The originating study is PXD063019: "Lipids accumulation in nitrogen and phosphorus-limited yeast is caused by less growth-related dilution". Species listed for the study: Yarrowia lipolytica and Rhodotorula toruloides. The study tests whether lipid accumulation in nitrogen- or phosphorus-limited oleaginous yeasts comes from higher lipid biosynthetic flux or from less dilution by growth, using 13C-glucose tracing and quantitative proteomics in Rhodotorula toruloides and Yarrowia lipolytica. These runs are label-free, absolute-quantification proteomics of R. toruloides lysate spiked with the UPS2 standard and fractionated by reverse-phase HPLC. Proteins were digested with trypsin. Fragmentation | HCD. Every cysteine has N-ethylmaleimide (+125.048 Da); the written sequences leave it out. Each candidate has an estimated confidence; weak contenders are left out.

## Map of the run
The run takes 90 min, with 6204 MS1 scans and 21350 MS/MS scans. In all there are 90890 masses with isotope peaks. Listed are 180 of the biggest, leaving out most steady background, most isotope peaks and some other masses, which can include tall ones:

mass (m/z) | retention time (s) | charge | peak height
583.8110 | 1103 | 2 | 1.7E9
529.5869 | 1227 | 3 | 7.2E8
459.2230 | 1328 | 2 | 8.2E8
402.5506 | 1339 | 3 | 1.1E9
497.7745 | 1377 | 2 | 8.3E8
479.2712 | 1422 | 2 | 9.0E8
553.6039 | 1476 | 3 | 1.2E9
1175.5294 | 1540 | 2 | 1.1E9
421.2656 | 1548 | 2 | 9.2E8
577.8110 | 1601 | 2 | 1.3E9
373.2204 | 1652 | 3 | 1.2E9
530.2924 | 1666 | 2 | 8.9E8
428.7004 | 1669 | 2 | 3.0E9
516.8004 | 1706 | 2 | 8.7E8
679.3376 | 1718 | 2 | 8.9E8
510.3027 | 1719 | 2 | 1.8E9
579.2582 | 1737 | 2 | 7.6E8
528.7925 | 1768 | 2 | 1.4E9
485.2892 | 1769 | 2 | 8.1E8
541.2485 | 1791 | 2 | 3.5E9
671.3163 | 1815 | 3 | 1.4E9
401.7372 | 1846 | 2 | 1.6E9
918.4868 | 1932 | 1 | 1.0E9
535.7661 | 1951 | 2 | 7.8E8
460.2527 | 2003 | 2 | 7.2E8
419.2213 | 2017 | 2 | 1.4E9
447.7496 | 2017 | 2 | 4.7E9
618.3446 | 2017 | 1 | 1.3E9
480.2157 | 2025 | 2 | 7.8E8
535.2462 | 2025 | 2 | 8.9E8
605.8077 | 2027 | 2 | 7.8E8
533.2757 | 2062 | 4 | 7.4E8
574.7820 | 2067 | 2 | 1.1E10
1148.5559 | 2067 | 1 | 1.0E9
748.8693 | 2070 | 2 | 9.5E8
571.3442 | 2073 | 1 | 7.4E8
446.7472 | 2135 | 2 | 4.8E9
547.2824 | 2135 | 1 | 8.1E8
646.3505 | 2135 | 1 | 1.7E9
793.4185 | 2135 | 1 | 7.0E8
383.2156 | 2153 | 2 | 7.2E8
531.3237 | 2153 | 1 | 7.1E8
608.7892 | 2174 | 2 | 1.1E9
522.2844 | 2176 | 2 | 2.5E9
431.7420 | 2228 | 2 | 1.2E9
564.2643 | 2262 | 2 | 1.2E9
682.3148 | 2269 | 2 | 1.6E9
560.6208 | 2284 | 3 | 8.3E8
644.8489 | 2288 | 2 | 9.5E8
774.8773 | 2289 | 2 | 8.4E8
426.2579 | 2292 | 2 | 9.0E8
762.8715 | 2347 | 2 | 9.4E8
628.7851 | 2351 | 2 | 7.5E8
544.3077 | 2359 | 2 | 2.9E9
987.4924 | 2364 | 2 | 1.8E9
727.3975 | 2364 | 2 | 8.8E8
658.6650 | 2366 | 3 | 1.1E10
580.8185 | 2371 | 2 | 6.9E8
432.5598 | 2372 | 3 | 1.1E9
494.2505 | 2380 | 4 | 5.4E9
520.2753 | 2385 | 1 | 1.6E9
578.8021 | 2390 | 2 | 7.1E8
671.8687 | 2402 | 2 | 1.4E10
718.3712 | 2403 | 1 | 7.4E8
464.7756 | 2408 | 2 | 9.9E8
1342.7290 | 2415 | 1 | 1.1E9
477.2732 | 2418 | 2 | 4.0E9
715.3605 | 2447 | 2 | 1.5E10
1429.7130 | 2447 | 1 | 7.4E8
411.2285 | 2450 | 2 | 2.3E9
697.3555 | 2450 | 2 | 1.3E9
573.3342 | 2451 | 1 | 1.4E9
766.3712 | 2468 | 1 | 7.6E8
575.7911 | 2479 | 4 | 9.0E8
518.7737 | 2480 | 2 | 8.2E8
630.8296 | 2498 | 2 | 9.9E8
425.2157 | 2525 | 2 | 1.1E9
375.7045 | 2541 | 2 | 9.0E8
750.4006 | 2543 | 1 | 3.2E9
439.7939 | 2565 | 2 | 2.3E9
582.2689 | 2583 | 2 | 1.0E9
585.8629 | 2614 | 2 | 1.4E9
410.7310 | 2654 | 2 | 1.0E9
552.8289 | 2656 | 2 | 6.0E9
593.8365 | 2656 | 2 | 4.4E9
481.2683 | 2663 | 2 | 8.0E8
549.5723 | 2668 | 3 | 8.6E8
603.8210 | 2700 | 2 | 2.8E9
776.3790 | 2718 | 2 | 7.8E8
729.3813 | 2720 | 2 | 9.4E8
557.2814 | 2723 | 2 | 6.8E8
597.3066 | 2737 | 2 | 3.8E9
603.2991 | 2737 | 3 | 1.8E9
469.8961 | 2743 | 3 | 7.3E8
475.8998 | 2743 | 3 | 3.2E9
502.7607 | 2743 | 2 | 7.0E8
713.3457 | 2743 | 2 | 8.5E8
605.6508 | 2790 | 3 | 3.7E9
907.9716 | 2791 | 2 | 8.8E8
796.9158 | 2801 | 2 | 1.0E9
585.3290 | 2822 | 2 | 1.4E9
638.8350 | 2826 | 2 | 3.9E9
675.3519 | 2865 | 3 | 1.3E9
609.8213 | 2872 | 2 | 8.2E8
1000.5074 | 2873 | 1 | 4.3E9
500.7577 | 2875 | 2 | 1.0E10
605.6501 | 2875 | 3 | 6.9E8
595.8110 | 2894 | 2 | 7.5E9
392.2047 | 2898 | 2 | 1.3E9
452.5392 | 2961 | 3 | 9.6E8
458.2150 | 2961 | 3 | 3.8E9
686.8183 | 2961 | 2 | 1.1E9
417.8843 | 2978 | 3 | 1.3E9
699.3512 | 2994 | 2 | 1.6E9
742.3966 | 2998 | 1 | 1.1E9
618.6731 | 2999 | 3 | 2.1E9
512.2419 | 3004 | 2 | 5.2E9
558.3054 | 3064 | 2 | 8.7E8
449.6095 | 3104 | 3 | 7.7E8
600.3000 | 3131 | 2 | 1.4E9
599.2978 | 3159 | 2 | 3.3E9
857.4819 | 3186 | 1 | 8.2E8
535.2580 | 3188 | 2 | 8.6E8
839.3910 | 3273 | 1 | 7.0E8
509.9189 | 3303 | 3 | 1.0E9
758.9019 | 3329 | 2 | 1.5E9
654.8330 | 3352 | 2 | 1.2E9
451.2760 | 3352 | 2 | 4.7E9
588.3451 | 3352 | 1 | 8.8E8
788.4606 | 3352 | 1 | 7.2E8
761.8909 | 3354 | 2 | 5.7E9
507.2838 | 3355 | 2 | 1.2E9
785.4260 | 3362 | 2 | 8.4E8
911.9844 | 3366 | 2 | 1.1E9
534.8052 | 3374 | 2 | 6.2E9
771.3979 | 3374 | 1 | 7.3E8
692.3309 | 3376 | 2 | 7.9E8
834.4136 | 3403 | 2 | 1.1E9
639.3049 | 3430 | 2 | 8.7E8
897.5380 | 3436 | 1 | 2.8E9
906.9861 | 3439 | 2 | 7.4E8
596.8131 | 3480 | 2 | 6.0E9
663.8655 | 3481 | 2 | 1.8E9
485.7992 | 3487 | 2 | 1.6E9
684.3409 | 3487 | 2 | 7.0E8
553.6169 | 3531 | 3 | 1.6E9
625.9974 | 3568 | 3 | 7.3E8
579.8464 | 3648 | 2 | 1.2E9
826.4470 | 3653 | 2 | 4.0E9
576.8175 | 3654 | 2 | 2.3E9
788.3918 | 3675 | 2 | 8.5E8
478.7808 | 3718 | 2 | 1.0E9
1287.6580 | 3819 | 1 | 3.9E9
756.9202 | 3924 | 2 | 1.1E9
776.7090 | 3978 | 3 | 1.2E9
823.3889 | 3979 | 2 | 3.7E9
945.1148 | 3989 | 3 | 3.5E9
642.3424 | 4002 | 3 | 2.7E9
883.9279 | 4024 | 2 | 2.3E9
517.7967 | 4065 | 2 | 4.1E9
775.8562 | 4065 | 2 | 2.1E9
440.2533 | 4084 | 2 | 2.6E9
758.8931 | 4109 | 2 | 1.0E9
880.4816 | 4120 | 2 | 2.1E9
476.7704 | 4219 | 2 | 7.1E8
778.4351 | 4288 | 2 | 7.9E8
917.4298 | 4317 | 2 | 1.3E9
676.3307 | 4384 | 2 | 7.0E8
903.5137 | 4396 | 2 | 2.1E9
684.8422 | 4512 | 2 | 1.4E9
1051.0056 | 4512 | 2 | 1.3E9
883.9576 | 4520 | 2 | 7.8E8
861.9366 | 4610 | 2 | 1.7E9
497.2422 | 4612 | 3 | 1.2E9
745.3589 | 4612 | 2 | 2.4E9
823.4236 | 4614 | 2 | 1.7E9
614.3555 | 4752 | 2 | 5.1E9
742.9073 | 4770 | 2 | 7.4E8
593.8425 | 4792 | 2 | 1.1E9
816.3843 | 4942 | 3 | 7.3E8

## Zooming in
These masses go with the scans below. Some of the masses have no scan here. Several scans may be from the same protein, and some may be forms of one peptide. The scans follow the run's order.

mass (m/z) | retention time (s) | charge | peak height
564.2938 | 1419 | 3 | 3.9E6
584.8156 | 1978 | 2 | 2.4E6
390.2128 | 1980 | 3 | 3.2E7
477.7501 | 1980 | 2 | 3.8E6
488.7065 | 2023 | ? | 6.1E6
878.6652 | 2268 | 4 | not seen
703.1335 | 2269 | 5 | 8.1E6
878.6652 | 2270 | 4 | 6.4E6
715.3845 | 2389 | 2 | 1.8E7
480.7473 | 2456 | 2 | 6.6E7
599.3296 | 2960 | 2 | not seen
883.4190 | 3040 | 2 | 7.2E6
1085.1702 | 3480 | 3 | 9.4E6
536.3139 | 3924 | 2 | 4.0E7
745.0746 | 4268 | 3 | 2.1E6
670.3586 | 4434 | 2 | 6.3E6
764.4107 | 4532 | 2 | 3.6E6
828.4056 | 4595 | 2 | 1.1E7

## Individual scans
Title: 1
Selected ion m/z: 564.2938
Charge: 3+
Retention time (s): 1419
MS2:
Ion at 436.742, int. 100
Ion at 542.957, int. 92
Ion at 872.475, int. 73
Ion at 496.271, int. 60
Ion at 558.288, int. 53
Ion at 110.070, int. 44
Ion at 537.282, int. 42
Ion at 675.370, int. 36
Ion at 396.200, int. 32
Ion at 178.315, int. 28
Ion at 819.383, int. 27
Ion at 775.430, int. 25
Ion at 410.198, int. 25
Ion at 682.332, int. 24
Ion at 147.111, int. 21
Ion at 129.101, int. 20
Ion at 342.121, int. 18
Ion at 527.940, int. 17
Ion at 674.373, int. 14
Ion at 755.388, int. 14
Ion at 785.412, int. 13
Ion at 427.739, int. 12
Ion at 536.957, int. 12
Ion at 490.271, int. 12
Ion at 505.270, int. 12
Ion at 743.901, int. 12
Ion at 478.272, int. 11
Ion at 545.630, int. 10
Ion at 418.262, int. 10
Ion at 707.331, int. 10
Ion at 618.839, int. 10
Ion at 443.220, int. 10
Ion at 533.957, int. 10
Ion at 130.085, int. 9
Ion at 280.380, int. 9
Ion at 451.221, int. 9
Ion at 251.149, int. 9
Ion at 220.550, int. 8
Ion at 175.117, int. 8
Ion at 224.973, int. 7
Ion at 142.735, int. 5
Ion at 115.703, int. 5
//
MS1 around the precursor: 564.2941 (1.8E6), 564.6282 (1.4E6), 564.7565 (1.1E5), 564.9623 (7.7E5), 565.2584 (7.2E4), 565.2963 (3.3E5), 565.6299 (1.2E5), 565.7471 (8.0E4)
Likeliest peptide: M[+15.9949]GHLLNHPTQQGTLK
How sure: confident, 99%
From: GTP cyclohydrolase II (FGENESH: predicted gene_2.563, A0A0K3C9F8)
Identified fragments: [(110.070, "imm(H)"), (129.101, "y1-H2O"), (130.085, "y1-NH3"), (147.111, "y1"), (251.149, "internal HL"), (342.121, "b3"), (410.198, "b7 2+"), (418.262, "y4"), (427.739, "y8-H2O 2+"), (436.742, "y8 2+"), (478.272, "internal HLLN"), (496.271, "y9-H2O 2+"), (505.270, "y9 2+"), (542.957, "prec-CH4SO 3+"), (558.288, "prec-H2O 3+"), (618.839, "y11 2+"), (674.373, "y6"), (675.370, "y12 2+"), (682.332, "b6"), (707.331, "b13-H2O 2+"), (743.901, "y13 2+"), (755.388, "b7-CH4SO"), (775.430, "y7"), (819.383, "b7"), (872.475, "y8")]

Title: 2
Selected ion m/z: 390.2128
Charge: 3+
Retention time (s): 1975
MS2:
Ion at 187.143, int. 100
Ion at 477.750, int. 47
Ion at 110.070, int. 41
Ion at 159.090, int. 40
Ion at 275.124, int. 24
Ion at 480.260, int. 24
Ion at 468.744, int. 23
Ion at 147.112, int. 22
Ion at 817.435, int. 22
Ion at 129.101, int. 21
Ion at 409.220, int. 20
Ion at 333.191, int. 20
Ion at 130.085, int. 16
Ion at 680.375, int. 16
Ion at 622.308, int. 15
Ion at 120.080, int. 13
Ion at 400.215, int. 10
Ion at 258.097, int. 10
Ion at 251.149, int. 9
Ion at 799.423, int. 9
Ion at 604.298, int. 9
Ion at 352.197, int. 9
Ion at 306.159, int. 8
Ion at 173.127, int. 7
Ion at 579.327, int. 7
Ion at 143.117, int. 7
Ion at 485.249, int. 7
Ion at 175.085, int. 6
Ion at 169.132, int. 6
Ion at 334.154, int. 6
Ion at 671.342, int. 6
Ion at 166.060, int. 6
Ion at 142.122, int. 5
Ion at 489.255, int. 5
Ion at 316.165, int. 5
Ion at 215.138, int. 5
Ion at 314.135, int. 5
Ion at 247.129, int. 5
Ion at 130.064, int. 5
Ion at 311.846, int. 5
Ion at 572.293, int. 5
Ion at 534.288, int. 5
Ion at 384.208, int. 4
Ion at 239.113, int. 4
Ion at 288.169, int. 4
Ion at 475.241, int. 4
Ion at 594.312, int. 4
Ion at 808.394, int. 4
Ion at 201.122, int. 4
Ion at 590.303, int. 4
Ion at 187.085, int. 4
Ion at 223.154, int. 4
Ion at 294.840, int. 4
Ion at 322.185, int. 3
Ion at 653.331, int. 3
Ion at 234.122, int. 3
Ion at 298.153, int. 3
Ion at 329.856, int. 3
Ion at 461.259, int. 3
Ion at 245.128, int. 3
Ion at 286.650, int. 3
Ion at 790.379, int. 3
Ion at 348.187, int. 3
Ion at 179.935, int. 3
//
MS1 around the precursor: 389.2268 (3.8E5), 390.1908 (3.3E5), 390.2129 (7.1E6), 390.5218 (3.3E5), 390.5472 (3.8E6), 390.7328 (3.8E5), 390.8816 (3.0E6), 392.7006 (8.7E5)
Likeliest peptide: TIHHTVFWK
How sure: confident, 99%
From: BY PROTMAP: gi|472585843|gb|EMS23385.1| stress responsive alpha beta barrel domain protein [Rhodosporidium toruloides NP11] gi|647395763|emb|CDR37443.1| RHTO0S02e14950g1_1 [Rhodosporidium toruloides] (FGENESH: predicted gene_5.48, A0A0K3CDH5)
Identified fragments: [(110.070, "imm(H)"), (120.080, "imm(F)"), (129.101, "y1-H2O"), (130.085, "y1-NH3"), (147.112, "y1"), (159.090, "imm(W)"), (173.127, "internal TV-CO"), (187.143, "a2"), (201.122, "internal TV"), (215.138, "b2"), (223.154, "internal IH-CO"), (239.113, "internal HT"), (245.128, "b4 2+"), (247.129, "internal HH-CO"), (251.149, "internal IH"), (275.124, "internal HH"), (286.650, "b5-H2O 2+"), (306.159, "internal FW-CO"), (316.165, "y2-NH3"), (333.191, "y2"), (334.154, "internal FW"), (352.197, "b3"), (384.208, "prec-H2O 3+"), (400.215, "y6-H2O 2+"), (409.220, "y6 2+"), (461.259, "a4"), (468.744, "y7-H2O 2+"), (475.241, "internal HHTV"), (477.750, "y7 2+"), (480.260, "y3"), (485.249, "internal HTVF"), (489.255, "b4"), (534.288, "y8 2+"), (572.293, "b5-H2O"), (579.327, "y4"), (590.303, "b5"), (680.375, "y5"), (799.423, "y6-H2O"), (817.435, "y6")]

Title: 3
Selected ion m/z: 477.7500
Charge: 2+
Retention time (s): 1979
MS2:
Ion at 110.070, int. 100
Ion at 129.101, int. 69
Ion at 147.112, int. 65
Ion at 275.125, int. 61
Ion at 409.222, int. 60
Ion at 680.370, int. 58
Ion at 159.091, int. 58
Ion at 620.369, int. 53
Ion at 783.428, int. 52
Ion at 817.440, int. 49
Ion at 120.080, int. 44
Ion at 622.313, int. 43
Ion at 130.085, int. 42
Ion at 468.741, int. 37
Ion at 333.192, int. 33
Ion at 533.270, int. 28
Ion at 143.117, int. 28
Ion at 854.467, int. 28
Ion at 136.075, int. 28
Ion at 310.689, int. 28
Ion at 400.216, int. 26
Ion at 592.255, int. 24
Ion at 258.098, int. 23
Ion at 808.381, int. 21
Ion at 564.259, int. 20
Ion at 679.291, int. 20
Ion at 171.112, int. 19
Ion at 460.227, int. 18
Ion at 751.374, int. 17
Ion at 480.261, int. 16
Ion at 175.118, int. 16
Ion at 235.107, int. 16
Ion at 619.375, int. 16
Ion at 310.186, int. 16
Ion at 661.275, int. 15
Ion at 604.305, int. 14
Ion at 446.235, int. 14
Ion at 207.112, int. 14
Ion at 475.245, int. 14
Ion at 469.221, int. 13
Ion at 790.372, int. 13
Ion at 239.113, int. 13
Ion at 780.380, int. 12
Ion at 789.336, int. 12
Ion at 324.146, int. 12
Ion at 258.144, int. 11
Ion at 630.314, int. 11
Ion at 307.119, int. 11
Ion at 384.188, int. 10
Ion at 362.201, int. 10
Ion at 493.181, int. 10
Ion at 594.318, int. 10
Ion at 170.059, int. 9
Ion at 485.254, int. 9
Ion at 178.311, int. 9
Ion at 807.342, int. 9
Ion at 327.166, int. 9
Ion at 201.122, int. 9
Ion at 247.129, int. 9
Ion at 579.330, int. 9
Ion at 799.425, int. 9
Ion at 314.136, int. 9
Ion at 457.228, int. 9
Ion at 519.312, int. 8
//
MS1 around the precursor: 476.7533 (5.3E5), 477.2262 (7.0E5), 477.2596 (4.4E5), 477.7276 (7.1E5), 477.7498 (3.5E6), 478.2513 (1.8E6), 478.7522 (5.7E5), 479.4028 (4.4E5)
Against scan 2, the neutral mass is about 214.13 Da lighter. The two peak together, so the shorter may have broken off the longer in the ion source. The peaks in common include that scan's y1, y2, y3, y4, y5, y6 and y6 2+. Moved by the same mass: scan 2's b4 to 275.125 (b2 here).
Likeliest peptide: HHTVFWK
How sure: confident, 99%
From: BY PROTMAP: gi|472585843|gb|EMS23385.1| stress responsive alpha beta barrel domain protein [Rhodosporidium toruloides NP11] gi|647395763|emb|CDR37443.1| RHTO0S02e14950g1_1 [Rhodosporidium toruloides] (FGENESH: predicted gene_5.48, A0A0K3CDH5)
Identified fragments: [(110.070, "imm(H)"), (120.080, "imm(F)"), (129.101, "y1-H2O"), (130.085, "y1-NH3"), (147.112, "y1"), (159.091, "imm(W)"), (201.122, "internal TV"), (239.113, "internal HT"), (247.129, "a2"), (275.125, "b2"), (333.192, "y2"), (400.216, "y6-H2O 2+"), (409.222, "y6 2+"), (457.228, "b4-H2O"), (468.741, "prec-H2O 2+"), (475.245, "b4"), (480.261, "y3"), (485.254, "internal HTVF"), (579.330, "y4"), (594.318, "a5"), (604.305, "b5-H2O"), (622.313, "b5"), (680.370, "y5"), (790.372, "b6-H2O"), (799.425, "y6-H2O"), (808.381, "b6"), (817.440, "y6")]

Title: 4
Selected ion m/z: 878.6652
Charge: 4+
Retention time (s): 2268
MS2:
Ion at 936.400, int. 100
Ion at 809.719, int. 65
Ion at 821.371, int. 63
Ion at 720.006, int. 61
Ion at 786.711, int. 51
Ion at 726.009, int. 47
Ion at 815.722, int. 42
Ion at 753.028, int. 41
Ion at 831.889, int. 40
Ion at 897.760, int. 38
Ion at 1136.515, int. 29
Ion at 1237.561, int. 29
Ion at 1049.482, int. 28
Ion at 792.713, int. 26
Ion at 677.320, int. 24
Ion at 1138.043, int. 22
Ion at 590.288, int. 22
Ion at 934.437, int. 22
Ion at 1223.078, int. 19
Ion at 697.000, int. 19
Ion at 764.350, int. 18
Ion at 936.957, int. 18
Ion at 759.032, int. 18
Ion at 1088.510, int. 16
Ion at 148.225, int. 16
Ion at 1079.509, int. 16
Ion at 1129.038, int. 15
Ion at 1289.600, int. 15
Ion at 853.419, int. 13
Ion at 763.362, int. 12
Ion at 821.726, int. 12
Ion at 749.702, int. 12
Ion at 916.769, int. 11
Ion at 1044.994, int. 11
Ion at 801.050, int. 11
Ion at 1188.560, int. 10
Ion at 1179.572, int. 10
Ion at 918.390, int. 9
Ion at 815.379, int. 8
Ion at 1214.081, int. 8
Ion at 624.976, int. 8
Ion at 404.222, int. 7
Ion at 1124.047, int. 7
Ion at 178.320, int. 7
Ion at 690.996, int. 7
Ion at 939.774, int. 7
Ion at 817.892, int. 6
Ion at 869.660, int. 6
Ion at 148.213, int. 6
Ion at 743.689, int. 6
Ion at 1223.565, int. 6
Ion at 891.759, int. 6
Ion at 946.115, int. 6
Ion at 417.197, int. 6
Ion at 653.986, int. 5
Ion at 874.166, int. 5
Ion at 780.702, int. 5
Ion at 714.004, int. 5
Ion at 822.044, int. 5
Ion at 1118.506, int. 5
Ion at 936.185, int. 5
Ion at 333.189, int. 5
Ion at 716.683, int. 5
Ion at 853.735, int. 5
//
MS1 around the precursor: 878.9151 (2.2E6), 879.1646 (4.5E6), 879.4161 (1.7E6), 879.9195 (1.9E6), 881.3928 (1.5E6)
Likeliest peptide: RVMSSGGASTPGATHQHPLSESVTSLDGSSGEAASR
How sure: confident, 99%
From: GTP cyclohydrolase II (FGENESH: predicted gene_2.563, A0A0K3C9F8)
Identified fragments: [(333.189, "y3"), (404.222, "y4"), (417.197, "b9 2+"), (590.288, "y6"), (624.976, "b19 3+"), (653.986, "b20 3+"), (677.320, "y7"), (697.000, "b21 3+"), (726.009, "b22 3+"), (759.032, "b23 3+"), (763.362, "b16 2+"), (764.350, "y8"), (792.713, "b24 3+"), (815.379, "b9-H2O"), (821.371, "y9"), (821.726, "b25 3+"), (831.889, "b17 2+"), (874.166, "prec-H2O 4+"), (897.760, "b27 3+"), (916.769, "b28 3+"), (918.390, "y10-H2O"), (934.437, "b10"), (936.400, "y10"), (936.957, "b19 2+"), (1044.994, "b21 2+"), (1049.482, "y11"), (1079.509, "b22-H2O 2+"), (1088.510, "b12"), (1118.506, "y12-H2O"), (1129.038, "b23-H2O 2+"), (1136.515, "y12"), (1138.043, "b23 2+"), (1179.572, "b24-H2O 2+"), (1188.560, "b24 2+"), (1223.078, "b25-H2O 2+"), (1223.565, "b25-NH3 2+"), (1237.561, "y13"), (1289.600, "y26 2+")]

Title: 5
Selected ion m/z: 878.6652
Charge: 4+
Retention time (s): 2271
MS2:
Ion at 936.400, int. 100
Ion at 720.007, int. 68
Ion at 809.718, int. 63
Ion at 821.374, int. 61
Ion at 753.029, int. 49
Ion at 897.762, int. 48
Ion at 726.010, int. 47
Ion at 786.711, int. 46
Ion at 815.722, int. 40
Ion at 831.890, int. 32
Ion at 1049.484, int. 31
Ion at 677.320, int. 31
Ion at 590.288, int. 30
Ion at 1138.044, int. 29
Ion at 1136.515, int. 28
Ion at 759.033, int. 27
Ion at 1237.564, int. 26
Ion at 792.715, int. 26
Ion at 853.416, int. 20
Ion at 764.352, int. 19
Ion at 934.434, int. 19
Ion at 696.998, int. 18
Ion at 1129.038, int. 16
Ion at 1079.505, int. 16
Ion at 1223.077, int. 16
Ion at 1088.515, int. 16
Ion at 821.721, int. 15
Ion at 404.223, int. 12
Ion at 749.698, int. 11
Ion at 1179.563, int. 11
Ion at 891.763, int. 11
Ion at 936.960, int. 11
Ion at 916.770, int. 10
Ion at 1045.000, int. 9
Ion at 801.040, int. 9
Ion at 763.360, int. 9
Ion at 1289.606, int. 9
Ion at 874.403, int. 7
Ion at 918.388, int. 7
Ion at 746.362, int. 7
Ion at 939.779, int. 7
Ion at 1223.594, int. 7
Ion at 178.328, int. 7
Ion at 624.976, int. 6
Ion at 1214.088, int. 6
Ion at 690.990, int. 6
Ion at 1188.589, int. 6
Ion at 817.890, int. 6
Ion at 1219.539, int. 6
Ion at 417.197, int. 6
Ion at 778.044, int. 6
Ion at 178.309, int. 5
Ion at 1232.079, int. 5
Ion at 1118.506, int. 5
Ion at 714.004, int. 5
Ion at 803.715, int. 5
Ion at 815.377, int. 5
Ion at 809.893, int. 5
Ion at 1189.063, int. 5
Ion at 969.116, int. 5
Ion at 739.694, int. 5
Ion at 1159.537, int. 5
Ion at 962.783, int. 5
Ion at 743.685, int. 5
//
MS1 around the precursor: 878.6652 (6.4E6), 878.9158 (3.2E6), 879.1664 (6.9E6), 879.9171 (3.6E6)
Same precursor as scan 4 and at about the same time. Shared peaks include scan 4's y7, y8, y9, y10, y11, y12, y13 and y26 2+.
Likeliest peptide: RVMSSGGASTPGATHQHPLSESVTSLDGSSGEAASR
How sure: confident, 99%
From: GTP cyclohydrolase II (FGENESH: predicted gene_2.563, A0A0K3C9F8)
Identified fragments: [(404.223, "y4"), (417.197, "b9 2+"), (590.288, "y6"), (624.976, "b19 3+"), (677.320, "y7"), (696.998, "b21 3+"), (726.010, "b22 3+"), (746.362, "b8"), (759.033, "b23 3+"), (763.360, "b16 2+"), (764.352, "y8"), (792.715, "b24 3+"), (815.377, "b9-H2O"), (821.374, "y9"), (821.721, "b25 3+"), (831.890, "b17 2+"), (874.403, "prec-NH3 4+"), (897.762, "b27 3+"), (916.770, "b28 3+"), (918.388, "y10-H2O"), (934.434, "b10"), (936.400, "y10"), (936.960, "b19 2+"), (1045.000, "b21 2+"), (1049.484, "y11"), (1079.505, "b22-H2O 2+"), (1088.515, "b12"), (1118.506, "y12-H2O"), (1129.038, "b23-H2O 2+"), (1136.515, "y12"), (1138.044, "b23 2+"), (1179.563, "b24-H2O 2+"), (1223.077, "b25-H2O 2+"), (1232.079, "b25 2+"), (1237.564, "y13"), (1289.606, "y26 2+")]

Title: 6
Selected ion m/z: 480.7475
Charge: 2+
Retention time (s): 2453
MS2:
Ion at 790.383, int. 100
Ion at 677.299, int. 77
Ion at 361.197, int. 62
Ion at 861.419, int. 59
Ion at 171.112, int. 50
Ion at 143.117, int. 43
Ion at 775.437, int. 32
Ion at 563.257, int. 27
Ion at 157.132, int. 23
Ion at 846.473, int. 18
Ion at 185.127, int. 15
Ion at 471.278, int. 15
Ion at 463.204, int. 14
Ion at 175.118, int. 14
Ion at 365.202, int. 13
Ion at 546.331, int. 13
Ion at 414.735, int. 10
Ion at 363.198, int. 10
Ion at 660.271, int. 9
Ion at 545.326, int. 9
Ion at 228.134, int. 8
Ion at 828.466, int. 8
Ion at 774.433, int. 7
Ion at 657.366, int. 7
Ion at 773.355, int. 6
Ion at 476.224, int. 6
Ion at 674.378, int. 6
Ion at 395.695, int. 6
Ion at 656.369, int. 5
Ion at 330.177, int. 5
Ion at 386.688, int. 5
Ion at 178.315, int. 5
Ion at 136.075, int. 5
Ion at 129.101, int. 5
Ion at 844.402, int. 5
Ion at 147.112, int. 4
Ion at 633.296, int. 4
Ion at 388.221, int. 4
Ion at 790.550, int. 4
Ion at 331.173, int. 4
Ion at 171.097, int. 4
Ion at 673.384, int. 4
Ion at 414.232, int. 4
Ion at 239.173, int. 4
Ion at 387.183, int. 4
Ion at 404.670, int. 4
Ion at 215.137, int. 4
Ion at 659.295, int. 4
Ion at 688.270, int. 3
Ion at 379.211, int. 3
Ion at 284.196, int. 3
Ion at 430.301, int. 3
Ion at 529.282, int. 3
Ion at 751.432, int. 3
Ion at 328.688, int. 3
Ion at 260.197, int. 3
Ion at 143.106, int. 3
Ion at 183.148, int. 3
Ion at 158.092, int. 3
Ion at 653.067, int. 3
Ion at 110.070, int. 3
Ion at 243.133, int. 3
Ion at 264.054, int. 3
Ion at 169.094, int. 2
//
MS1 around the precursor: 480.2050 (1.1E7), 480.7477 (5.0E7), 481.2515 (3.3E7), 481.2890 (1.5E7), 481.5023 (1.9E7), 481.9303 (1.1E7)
Likeliest peptide: VALNSDWR
How sure: confident, 99%
From: BY PROTMAP: gi|647396724|emb|CDR39189.1| RHTO0S04e02630g1_1 [Rhodosporidium toruloides] (FGENESH: predicted gene_9.251, A0A0K3CH50)
Identified fragments: [(143.117, "a2"), (157.132, "internal AL-CO"), (158.092, "y1-NH3"), (171.112, "b2"), (175.118, "y1"), (185.127, "internal AL"), (228.134, "internal LN"), (284.196, "b3"), (361.197, "y2"), (386.688, "y6-H2O 2+"), (387.183, "y6-NH3 2+"), (395.695, "y6 2+"), (476.224, "y3"), (563.257, "y4"), (659.295, "y5-H2O"), (660.271, "y5-NH3"), (677.299, "y5"), (773.355, "y6-NH3"), (790.383, "y6"), (861.419, "y7")]

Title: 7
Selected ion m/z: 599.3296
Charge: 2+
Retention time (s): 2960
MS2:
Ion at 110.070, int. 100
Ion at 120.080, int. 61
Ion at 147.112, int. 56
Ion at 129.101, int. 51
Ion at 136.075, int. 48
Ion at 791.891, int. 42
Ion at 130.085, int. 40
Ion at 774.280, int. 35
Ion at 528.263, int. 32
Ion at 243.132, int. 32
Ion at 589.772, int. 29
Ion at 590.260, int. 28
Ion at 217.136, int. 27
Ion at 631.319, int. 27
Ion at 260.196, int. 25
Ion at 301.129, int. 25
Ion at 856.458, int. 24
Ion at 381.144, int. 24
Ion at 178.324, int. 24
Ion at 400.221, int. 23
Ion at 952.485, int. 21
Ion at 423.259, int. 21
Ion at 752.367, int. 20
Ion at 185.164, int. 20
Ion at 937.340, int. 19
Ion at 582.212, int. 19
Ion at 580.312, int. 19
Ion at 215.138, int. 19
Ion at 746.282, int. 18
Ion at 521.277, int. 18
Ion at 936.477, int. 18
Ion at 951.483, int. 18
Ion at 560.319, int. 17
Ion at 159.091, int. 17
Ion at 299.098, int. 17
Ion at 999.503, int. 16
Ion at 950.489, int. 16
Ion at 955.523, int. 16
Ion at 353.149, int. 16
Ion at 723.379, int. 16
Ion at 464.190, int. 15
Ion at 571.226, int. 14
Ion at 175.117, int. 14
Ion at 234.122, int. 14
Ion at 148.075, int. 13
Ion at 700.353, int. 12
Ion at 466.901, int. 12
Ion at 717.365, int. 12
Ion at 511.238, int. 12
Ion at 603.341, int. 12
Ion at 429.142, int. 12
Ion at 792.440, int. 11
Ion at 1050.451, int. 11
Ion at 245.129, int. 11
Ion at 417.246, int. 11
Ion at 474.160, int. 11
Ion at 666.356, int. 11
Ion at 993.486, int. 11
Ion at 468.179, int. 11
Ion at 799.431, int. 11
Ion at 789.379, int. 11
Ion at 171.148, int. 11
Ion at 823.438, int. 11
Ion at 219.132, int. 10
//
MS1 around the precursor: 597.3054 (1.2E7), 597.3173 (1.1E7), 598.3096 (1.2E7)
Likeliest peptide: IEVGPPM[+15.9949]PLTK
How sure: confident, 99%
From: BY PROTMAP: gi|472585843|gb|EMS23385.1| stress responsive alpha beta barrel domain protein [Rhodosporidium toruloides NP11] gi|647395763|emb|CDR37443.1| RHTO0S02e14950g1_1 [Rhodosporidium toruloides] (FGENESH: predicted gene_5.48, A0A0K3CDH5)
Identified fragments: [(129.101, "y1-H2O"), (130.085, "y1-NH3"), (147.112, "y1"), (215.138, "a2"), (243.132, "b2"), (400.221, "y7 2+"), (799.431, "y7"), (856.458, "y8"), (950.489, "b9"), (955.523, "y9")]

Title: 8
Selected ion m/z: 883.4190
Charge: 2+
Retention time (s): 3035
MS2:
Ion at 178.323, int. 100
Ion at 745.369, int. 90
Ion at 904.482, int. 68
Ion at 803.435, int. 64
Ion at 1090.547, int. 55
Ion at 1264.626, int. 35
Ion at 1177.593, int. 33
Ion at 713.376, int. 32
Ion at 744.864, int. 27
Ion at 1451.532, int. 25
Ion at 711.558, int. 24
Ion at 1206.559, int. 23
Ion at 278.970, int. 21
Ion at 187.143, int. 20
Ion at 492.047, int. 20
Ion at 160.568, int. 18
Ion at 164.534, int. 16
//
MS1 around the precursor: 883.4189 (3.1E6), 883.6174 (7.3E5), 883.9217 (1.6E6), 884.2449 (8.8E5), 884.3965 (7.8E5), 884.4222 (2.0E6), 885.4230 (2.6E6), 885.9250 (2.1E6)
Likeliest peptide: LSN[+0.9840]GESSWTGASAQLTR
How sure: fairly confident, 90%
From: Uroporphyrin-III C-methyltransferase (FGENESH: predicted gene_14.267, A0A0K3CUD8)
Identified fragments: [(803.435, "y8"), (904.482, "y9"), (1177.593, "y11"), (1264.626, "y12")]

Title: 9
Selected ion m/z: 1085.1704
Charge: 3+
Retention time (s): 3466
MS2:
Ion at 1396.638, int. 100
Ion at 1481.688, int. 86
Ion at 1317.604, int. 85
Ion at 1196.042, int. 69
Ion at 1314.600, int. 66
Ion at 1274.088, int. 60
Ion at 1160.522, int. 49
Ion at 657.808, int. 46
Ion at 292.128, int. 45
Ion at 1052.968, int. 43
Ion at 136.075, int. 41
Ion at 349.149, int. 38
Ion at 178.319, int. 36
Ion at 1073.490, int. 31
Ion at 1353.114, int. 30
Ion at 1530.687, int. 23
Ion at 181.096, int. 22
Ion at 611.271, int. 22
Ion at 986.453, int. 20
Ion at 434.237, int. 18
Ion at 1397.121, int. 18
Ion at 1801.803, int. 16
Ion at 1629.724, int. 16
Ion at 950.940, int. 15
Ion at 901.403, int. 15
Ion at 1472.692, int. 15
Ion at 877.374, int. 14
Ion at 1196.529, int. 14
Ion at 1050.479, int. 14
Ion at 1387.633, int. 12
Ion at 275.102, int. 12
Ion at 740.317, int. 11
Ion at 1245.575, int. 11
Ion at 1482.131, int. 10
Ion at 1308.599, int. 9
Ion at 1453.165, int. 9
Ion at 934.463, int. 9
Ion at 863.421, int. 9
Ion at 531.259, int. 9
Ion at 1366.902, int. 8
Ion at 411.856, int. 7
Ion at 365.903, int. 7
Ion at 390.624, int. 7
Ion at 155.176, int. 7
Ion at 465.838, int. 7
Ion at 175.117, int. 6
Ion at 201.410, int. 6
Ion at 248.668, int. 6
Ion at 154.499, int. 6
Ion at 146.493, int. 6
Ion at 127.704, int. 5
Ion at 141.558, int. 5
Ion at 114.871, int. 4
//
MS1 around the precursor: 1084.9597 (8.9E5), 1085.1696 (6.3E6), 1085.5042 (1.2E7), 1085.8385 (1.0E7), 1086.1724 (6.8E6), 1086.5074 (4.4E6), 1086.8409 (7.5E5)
Likeliest peptide: YQGLSASGVAGYQAVGDVSEPGSPVHEGSYER
How sure: confident, 99%
From: BY PROTMAP: gi|647396724|emb|CDR39189.1| RHTO0S04e02630g1_1 [Rhodosporidium toruloides] (FGENESH: predicted gene_9.251, A0A0K3CH50)
Identified fragments: [(136.075, "imm(Y)"), (175.117, "y1"), (275.102, "b2-NH3"), (292.128, "b2"), (349.149, "b3"), (531.259, "b5-H2O"), (611.271, "y5"), (657.808, "y12 2+"), (740.317, "y6"), (863.421, "b9"), (877.374, "y7"), (901.403, "y17 2+"), (934.463, "b10"), (950.940, "y18 2+"), (986.453, "y19 2+"), (1050.479, "y20 2+"), (1073.490, "y9"), (1160.522, "y10"), (1196.042, "y23 2+"), (1245.575, "y24 2+"), (1274.088, "y25 2+"), (1308.599, "y26-H2O 2+"), (1314.600, "y12"), (1317.604, "y26 2+"), (1353.114, "y27 2+"), (1387.633, "y28-H2O 2+"), (1396.638, "y28 2+"), (1453.165, "y29 2+"), (1472.692, "y30-H2O 2+"), (1481.688, "y30 2+"), (1530.687, "y14"), (1629.724, "y15"), (1801.803, "y17")]

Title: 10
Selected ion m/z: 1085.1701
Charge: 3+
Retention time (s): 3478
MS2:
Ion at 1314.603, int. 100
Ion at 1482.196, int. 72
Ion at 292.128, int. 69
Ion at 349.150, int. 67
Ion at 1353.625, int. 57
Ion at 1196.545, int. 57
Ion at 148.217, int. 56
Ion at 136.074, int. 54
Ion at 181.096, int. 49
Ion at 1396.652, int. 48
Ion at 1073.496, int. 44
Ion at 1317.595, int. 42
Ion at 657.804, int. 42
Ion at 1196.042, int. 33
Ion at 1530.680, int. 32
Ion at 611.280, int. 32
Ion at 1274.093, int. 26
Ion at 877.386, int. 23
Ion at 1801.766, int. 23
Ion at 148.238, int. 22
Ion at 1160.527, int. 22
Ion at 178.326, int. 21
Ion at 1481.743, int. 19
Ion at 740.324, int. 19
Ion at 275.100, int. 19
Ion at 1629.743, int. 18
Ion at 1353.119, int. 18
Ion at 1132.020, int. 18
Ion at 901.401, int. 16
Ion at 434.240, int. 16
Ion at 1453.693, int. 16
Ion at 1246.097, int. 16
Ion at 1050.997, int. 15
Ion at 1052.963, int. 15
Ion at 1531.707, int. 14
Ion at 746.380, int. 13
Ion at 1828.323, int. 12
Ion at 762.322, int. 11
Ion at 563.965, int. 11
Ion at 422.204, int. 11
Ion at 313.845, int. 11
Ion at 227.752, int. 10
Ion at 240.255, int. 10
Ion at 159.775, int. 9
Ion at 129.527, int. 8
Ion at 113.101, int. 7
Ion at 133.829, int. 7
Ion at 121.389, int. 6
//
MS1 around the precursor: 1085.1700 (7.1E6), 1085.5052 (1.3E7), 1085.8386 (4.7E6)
The same precursor as scan 9 and at about the same time. Shared peaks include that scan's y14, y15, y17 2+, y23 2+, y25 2+, y26 2+, y27 2+ and y28 2+.
Likeliest peptide: YQGLSASGVAGYQAVGDVSEPGSPVHEGSYER
How sure: confident, 99%
From: BY PROTMAP: gi|647396724|emb|CDR39189.1| RHTO0S04e02630g1_1 [Rhodosporidium toruloides] (FGENESH: predicted gene_9.251, A0A0K3CH50)
Identified fragments: [(136.074, "imm(Y)"), (275.100, "b2-NH3"), (292.128, "b2"), (349.150, "b3"), (611.280, "y5"), (657.804, "y12 2+"), (740.324, "y6"), (877.386, "y7"), (901.401, "y17 2+"), (1073.496, "y9"), (1132.020, "y21 2+"), (1160.527, "y10"), (1196.042, "y23 2+"), (1196.545, "y23 2+ iso1"), (1274.093, "y25 2+"), (1314.603, "y12"), (1317.595, "y26 2+"), (1353.119, "y27 2+"), (1353.625, "b14"), (1396.652, "y28 2+"), (1530.680, "y14"), (1629.743, "y15")]

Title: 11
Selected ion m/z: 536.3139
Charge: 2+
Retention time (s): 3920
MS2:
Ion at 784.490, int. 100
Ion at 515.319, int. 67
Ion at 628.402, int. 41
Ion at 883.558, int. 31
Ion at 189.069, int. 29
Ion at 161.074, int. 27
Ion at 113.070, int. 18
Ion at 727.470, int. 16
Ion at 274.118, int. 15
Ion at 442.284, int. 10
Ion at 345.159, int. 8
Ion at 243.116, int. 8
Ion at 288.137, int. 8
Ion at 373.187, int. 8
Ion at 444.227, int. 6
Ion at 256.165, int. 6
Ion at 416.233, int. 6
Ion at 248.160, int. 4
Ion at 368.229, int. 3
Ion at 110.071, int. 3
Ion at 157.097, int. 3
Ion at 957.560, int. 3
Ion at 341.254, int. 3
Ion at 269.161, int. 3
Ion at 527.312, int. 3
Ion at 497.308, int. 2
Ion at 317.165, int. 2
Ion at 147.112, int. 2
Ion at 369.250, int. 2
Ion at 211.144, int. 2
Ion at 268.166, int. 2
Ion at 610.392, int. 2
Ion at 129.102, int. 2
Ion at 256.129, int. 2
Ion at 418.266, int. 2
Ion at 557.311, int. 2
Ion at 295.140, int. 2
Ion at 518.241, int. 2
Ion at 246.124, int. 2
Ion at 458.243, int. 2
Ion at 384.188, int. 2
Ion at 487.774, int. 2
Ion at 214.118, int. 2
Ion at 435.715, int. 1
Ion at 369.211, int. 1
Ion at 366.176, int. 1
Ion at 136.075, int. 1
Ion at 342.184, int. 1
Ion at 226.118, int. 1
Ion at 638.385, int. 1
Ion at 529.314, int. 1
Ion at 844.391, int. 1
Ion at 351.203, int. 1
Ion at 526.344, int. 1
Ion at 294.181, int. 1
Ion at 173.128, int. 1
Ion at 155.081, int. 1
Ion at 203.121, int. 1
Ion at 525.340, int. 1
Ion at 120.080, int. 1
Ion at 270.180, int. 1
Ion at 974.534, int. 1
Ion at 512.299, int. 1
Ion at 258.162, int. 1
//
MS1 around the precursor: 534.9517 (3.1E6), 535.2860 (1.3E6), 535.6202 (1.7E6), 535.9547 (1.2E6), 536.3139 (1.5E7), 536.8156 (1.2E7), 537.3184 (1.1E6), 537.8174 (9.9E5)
Likeliest peptide: GMVGVIPGLTK
How sure: confident, 99%
From: BY PROTMAP: gi|472585843|gb|EMS23385.1| stress responsive alpha beta barrel domain protein [Rhodosporidium toruloides NP11] gi|647395763|emb|CDR37443.1| RHTO0S02e14950g1_1 [Rhodosporidium toruloides] (FGENESH: predicted gene_5.48, A0A0K3CDH5)
Identified fragments: [(129.102, "y1-H2O"), (147.112, "y1"), (155.081, "internal PG"), (157.097, "internal VG"), (161.074, "a2"), (189.069, "b2"), (211.144, "internal IP"), (248.160, "y2"), (256.165, "internal VGV"), (258.162, "y5 2+"), (268.166, "internal IPG"), (270.180, "internal GVI"), (288.137, "b3"), (317.165, "a4"), (345.159, "b4"), (369.211, "internal PGLT"), (369.250, "internal VGVI"), (416.233, "a5"), (418.266, "y4"), (442.284, "y9 2+"), (444.227, "b5"), (497.308, "y5-H2O"), (515.319, "y5"), (527.312, "prec-H2O 2+"), (529.314, "a6"), (557.311, "b6"), (610.392, "y6-H2O"), (628.402, "y6"), (727.470, "y7"), (784.490, "y8"), (883.558, "y9")]

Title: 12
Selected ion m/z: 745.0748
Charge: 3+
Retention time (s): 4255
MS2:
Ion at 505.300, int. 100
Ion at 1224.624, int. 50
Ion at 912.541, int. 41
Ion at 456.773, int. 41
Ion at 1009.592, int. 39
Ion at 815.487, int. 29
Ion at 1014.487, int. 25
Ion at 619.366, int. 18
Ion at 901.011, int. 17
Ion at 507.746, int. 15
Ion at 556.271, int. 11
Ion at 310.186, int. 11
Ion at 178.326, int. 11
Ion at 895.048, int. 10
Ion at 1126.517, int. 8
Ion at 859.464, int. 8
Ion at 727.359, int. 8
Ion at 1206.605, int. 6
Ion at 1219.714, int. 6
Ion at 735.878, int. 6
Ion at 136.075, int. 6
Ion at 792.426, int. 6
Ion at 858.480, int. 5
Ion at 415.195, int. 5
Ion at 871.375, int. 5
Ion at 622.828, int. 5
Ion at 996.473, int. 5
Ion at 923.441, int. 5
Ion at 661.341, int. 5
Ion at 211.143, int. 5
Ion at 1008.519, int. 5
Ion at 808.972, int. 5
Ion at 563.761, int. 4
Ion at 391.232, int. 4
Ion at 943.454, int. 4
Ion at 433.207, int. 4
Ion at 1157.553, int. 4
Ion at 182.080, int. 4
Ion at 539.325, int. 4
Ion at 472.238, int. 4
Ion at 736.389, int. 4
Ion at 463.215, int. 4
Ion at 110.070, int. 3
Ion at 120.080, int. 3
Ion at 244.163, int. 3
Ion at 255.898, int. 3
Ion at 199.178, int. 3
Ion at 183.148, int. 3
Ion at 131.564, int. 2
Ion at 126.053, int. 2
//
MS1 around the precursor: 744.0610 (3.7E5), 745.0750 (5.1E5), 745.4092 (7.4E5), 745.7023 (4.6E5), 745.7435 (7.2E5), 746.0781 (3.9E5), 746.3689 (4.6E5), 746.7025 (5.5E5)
Likeliest peptide: SPTFPSPTQAPLPPPVPPIHR
How sure: fairly confident, 90%
From: PIN domain-containing protein (FGENESH: predicted gene_3.568, A0A0K3CGD3)
Identified fragments: [(110.070, "imm(H)"), (120.080, "imm(F)"), (183.148, "internal PL-CO"), (211.143, "internal PL"), (310.186, "y5 2+"), (391.232, "internal PPPV"), (415.195, "b4-H2O"), (433.207, "b4"), (456.773, "y8 2+"), (505.300, "y9 2+"), (619.366, "y5"), (808.972, "y15 2+"), (815.487, "y7"), (901.011, "y17 2+"), (912.541, "y8"), (943.454, "b9"), (996.473, "b10-H2O"), (1009.592, "y9"), (1014.487, "b10"), (1206.605, "b12-H2O"), (1224.624, "b12")]

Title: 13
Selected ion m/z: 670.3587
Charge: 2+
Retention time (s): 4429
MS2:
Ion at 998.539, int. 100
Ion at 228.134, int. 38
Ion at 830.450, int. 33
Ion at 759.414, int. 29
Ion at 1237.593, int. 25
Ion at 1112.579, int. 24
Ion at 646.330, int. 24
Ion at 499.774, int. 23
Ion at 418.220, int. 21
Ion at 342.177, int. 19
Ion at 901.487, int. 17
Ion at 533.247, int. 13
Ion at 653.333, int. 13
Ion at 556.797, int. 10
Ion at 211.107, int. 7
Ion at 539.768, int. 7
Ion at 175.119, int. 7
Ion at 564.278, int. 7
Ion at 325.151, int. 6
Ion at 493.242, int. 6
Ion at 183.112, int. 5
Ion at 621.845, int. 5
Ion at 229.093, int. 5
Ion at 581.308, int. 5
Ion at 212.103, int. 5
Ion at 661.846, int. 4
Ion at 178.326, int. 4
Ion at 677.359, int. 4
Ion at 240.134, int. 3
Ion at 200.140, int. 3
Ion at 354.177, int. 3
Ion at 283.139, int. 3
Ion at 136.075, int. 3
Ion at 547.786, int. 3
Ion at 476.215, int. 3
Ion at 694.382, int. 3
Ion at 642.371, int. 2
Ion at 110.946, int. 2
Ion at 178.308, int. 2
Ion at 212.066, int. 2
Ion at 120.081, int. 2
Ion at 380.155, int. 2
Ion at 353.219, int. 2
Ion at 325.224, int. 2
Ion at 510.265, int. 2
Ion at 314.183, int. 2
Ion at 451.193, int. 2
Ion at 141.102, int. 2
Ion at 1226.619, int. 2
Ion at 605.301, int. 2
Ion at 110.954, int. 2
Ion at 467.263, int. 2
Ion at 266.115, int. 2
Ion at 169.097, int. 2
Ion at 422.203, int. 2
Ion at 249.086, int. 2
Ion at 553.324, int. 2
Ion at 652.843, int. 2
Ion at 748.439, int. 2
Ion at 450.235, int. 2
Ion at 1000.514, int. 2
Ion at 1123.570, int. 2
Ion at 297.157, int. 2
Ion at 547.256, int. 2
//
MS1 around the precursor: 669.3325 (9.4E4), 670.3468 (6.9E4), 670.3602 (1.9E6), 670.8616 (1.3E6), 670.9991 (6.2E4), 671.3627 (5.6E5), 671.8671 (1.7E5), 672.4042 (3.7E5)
Likeliest peptide: LNNPAALIDGWR
How sure: confident, 99%
From: PIN domain-containing protein (FGENESH: predicted gene_3.568, A0A0K3CGD3)
Identified fragments: [(141.102, "internal PA-CO"), (169.097, "internal PA"), (175.119, "y1"), (200.140, "a2"), (211.107, "b2-NH3"), (212.103, "internal NP"), (228.134, "b2"), (229.093, "internal NN"), (240.134, "internal PAA"), (283.139, "internal NPA"), (314.183, "a3"), (325.151, "b3-NH3"), (342.177, "b3"), (353.219, "internal PAAL"), (354.177, "internal NPAA"), (418.220, "y3"), (422.203, "b4-NH3"), (493.242, "b5-NH3"), (499.774, "y9 2+"), (510.265, "b5"), (533.247, "y4"), (547.786, "y10-H2O 2+"), (556.797, "y10 2+"), (564.278, "b6-NH3"), (581.308, "b6"), (605.301, "y11-NH3 2+"), (646.330, "y5"), (661.846, "prec-NH3 2+"), (677.359, "b7-NH3"), (694.382, "b7"), (759.414, "y6"), (830.450, "y7"), (901.487, "y8"), (998.539, "y9"), (1112.579, "y10"), (1226.619, "y11")]

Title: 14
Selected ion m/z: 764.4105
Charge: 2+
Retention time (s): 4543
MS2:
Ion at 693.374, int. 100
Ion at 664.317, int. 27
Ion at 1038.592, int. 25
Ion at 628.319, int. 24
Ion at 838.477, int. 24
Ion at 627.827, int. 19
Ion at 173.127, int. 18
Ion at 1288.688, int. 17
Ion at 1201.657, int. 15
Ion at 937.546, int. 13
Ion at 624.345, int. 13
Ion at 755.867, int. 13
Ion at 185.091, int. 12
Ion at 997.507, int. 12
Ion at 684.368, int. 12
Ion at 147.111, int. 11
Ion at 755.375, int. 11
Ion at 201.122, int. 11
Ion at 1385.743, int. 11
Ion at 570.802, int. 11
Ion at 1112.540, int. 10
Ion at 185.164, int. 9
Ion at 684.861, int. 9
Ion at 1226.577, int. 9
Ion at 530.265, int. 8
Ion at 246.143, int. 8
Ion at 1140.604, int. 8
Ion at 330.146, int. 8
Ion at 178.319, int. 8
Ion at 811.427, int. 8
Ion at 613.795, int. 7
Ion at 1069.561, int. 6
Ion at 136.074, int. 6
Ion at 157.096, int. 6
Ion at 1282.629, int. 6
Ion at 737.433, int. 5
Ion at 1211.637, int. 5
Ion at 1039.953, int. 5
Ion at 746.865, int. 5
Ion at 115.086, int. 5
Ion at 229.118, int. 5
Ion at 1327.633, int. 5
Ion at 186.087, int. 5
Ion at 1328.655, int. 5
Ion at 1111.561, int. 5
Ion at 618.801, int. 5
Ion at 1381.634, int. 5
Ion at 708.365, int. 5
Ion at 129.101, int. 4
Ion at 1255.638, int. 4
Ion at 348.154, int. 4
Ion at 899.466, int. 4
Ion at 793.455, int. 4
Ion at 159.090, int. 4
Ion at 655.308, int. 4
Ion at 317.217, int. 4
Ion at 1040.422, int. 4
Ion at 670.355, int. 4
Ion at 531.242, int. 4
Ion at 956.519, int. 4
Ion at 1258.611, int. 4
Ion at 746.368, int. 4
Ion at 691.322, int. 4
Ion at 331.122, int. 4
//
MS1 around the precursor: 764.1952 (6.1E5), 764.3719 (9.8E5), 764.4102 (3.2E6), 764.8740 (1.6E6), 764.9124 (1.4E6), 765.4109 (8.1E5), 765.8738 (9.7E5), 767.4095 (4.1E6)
Likeliest peptide: unassigned

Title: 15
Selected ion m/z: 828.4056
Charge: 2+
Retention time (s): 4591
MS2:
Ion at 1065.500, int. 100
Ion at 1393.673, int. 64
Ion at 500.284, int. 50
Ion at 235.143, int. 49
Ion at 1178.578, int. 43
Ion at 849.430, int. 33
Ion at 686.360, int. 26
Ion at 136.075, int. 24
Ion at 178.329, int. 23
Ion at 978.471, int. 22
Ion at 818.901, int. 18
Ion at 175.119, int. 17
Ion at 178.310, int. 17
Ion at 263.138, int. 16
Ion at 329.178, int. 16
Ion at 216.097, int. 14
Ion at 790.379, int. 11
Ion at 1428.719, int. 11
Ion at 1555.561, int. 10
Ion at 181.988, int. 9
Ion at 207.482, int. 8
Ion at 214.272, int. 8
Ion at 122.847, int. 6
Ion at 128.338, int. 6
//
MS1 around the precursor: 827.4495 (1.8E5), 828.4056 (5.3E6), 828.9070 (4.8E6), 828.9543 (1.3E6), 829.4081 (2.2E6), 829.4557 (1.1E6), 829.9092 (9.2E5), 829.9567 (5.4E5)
Likeliest peptide: YVSQLSEYWPLDR
How sure: confident, 99%
From: Uroporphyrin-III C-methyltransferase (FGENESH: predicted gene_14.267, A0A0K3CUD8)
Identified fragments: [(136.075, "imm(Y)"), (175.119, "y1"), (216.097, "internal SQ"), (235.143, "a2"), (263.138, "b2"), (500.284, "y4"), (686.360, "y5"), (849.430, "y6"), (978.471, "y7"), (1065.500, "y8"), (1178.578, "y9"), (1393.673, "y11")]

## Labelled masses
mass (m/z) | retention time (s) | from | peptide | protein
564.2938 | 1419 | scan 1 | M[+15.9949]GHLLNHPTQQGTLK | GTP cyclohydrolase II (A0A0K3C9F8)
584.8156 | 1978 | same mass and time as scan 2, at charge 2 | TIHHTVFWK | BY PROTMAP: gi|472585843|gb|EMS23385.1| stress responsive alpha beta barrel domain protein [Rhodosporidium toruloides NP11] gi|647395763|emb|CDR37443.1| RHTO0S02e14950g1_1 [Rhodosporidium toruloides] (A0A0K3CDH5)
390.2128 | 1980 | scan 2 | TIHHTVFWK | BY PROTMAP: gi|472585843|gb|EMS23385.1| stress responsive alpha beta barrel domain protein [Rhodosporidium toruloides NP11] gi|647395763|emb|CDR37443.1| RHTO0S02e14950g1_1 [Rhodosporidium toruloides] (A0A0K3CDH5)
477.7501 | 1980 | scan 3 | HHTVFWK | BY PROTMAP: gi|472585843|gb|EMS23385.1| stress responsive alpha beta barrel domain protein [Rhodosporidium toruloides NP11] gi|647395763|emb|CDR37443.1| RHTO0S02e14950g1_1 [Rhodosporidium toruloides] (A0A0K3CDH5)
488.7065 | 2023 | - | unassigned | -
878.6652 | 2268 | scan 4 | RVMSSGGASTPGATHQHPLSESVTSLDGSSGEAASR | GTP cyclohydrolase II (A0A0K3C9F8)
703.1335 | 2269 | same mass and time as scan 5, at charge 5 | RVMSSGGASTPGATHQHPLSESVTSLDGSSGEAASR | GTP cyclohydrolase II (A0A0K3C9F8)
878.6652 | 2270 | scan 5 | RVMSSGGASTPGATHQHPLSESVTSLDGSSGEAASR | GTP cyclohydrolase II (A0A0K3C9F8)
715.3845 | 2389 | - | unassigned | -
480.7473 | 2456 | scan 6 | VALNSDWR | BY PROTMAP: gi|647396724|emb|CDR39189.1| RHTO0S04e02630g1_1 [Rhodosporidium toruloides] (A0A0K3CH50)
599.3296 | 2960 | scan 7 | IEVGPPM[+15.9949]PLTK | BY PROTMAP: gi|472585843|gb|EMS23385.1| stress responsive alpha beta barrel domain protein [Rhodosporidium toruloides NP11] gi|647395763|emb|CDR37443.1| RHTO0S02e14950g1_1 [Rhodosporidium toruloides] (A0A0K3CDH5)
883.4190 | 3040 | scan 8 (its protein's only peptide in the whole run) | LSN[+0.9840]GESSWTGASAQLTR | Uroporphyrin-III C-methyltransferase (A0A0K3CUD8) (rests on one peptide)
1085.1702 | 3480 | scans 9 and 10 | YQGLSASGVAGYQAVGDVSEPGSPVHEGSYER | BY PROTMAP: gi|647396724|emb|CDR39189.1| RHTO0S04e02630g1_1 [Rhodosporidium toruloides] (A0A0K3CH50)
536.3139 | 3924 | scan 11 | GMVGVIPGLTK | BY PROTMAP: gi|472585843|gb|EMS23385.1| stress responsive alpha beta barrel domain protein [Rhodosporidium toruloides NP11] gi|647395763|emb|CDR37443.1| RHTO0S02e14950g1_1 [Rhodosporidium toruloides] (A0A0K3CDH5)
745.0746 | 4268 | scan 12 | SPTFPSPTQAPLPPPVPPIHR | PIN domain-containing protein (A0A0K3CGD3)
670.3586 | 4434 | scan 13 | LNNPAALIDGWR | PIN domain-containing protein (A0A0K3CGD3)
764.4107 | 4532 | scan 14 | unassigned | -
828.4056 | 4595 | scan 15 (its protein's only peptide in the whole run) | YVSQLSEYWPLDR | Uroporphyrin-III C-methyltransferase (A0A0K3CUD8) (rests on one peptide)

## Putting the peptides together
- Scans 1, 4 and 5: 2 peptides of GTP cyclohydrolase II (FGENESH: predicted gene_2.563, A0A0K3C9F8). These scans cover residues 670-720 of its 720 residues.
- Scans 2, 3, 7 and 11: 4 peptides of BY PROTMAP: gi|472585843|gb|EMS23385.1| stress responsive alpha beta barrel domain protein [Rhodosporidium toruloides NP11] gi|647395763|emb|CDR37443.1| RHTO0S02e14950g1_1 [Rhodosporidium toruloides] (FGENESH: predicted gene_5.48, A0A0K3CDH5). These scans cover residues 2-10 and 29-50 of its 100 residues.
- Scans 6, 9 and 10: 2 peptides of BY PROTMAP: gi|647396724|emb|CDR39189.1| RHTO0S04e02630g1_1 [Rhodosporidium toruloides] (FGENESH: predicted gene_9.251, A0A0K3CH50). These scans cover residues 67-98 and 199-206 of its 1229 residues.
- Scans 8 and 15: 2 peptides of Uroporphyrin-III C-methyltransferase (FGENESH: predicted gene_14.267, A0A0K3CUD8). These scans cover residues 283-299 and 302-314 of its 673 residues.
- Scans 12 and 13: 2 peptides of PIN domain-containing protein (FGENESH: predicted gene_3.568, A0A0K3CGD3). These scans cover residues 35-46 and 247-267 of its 1482 residues.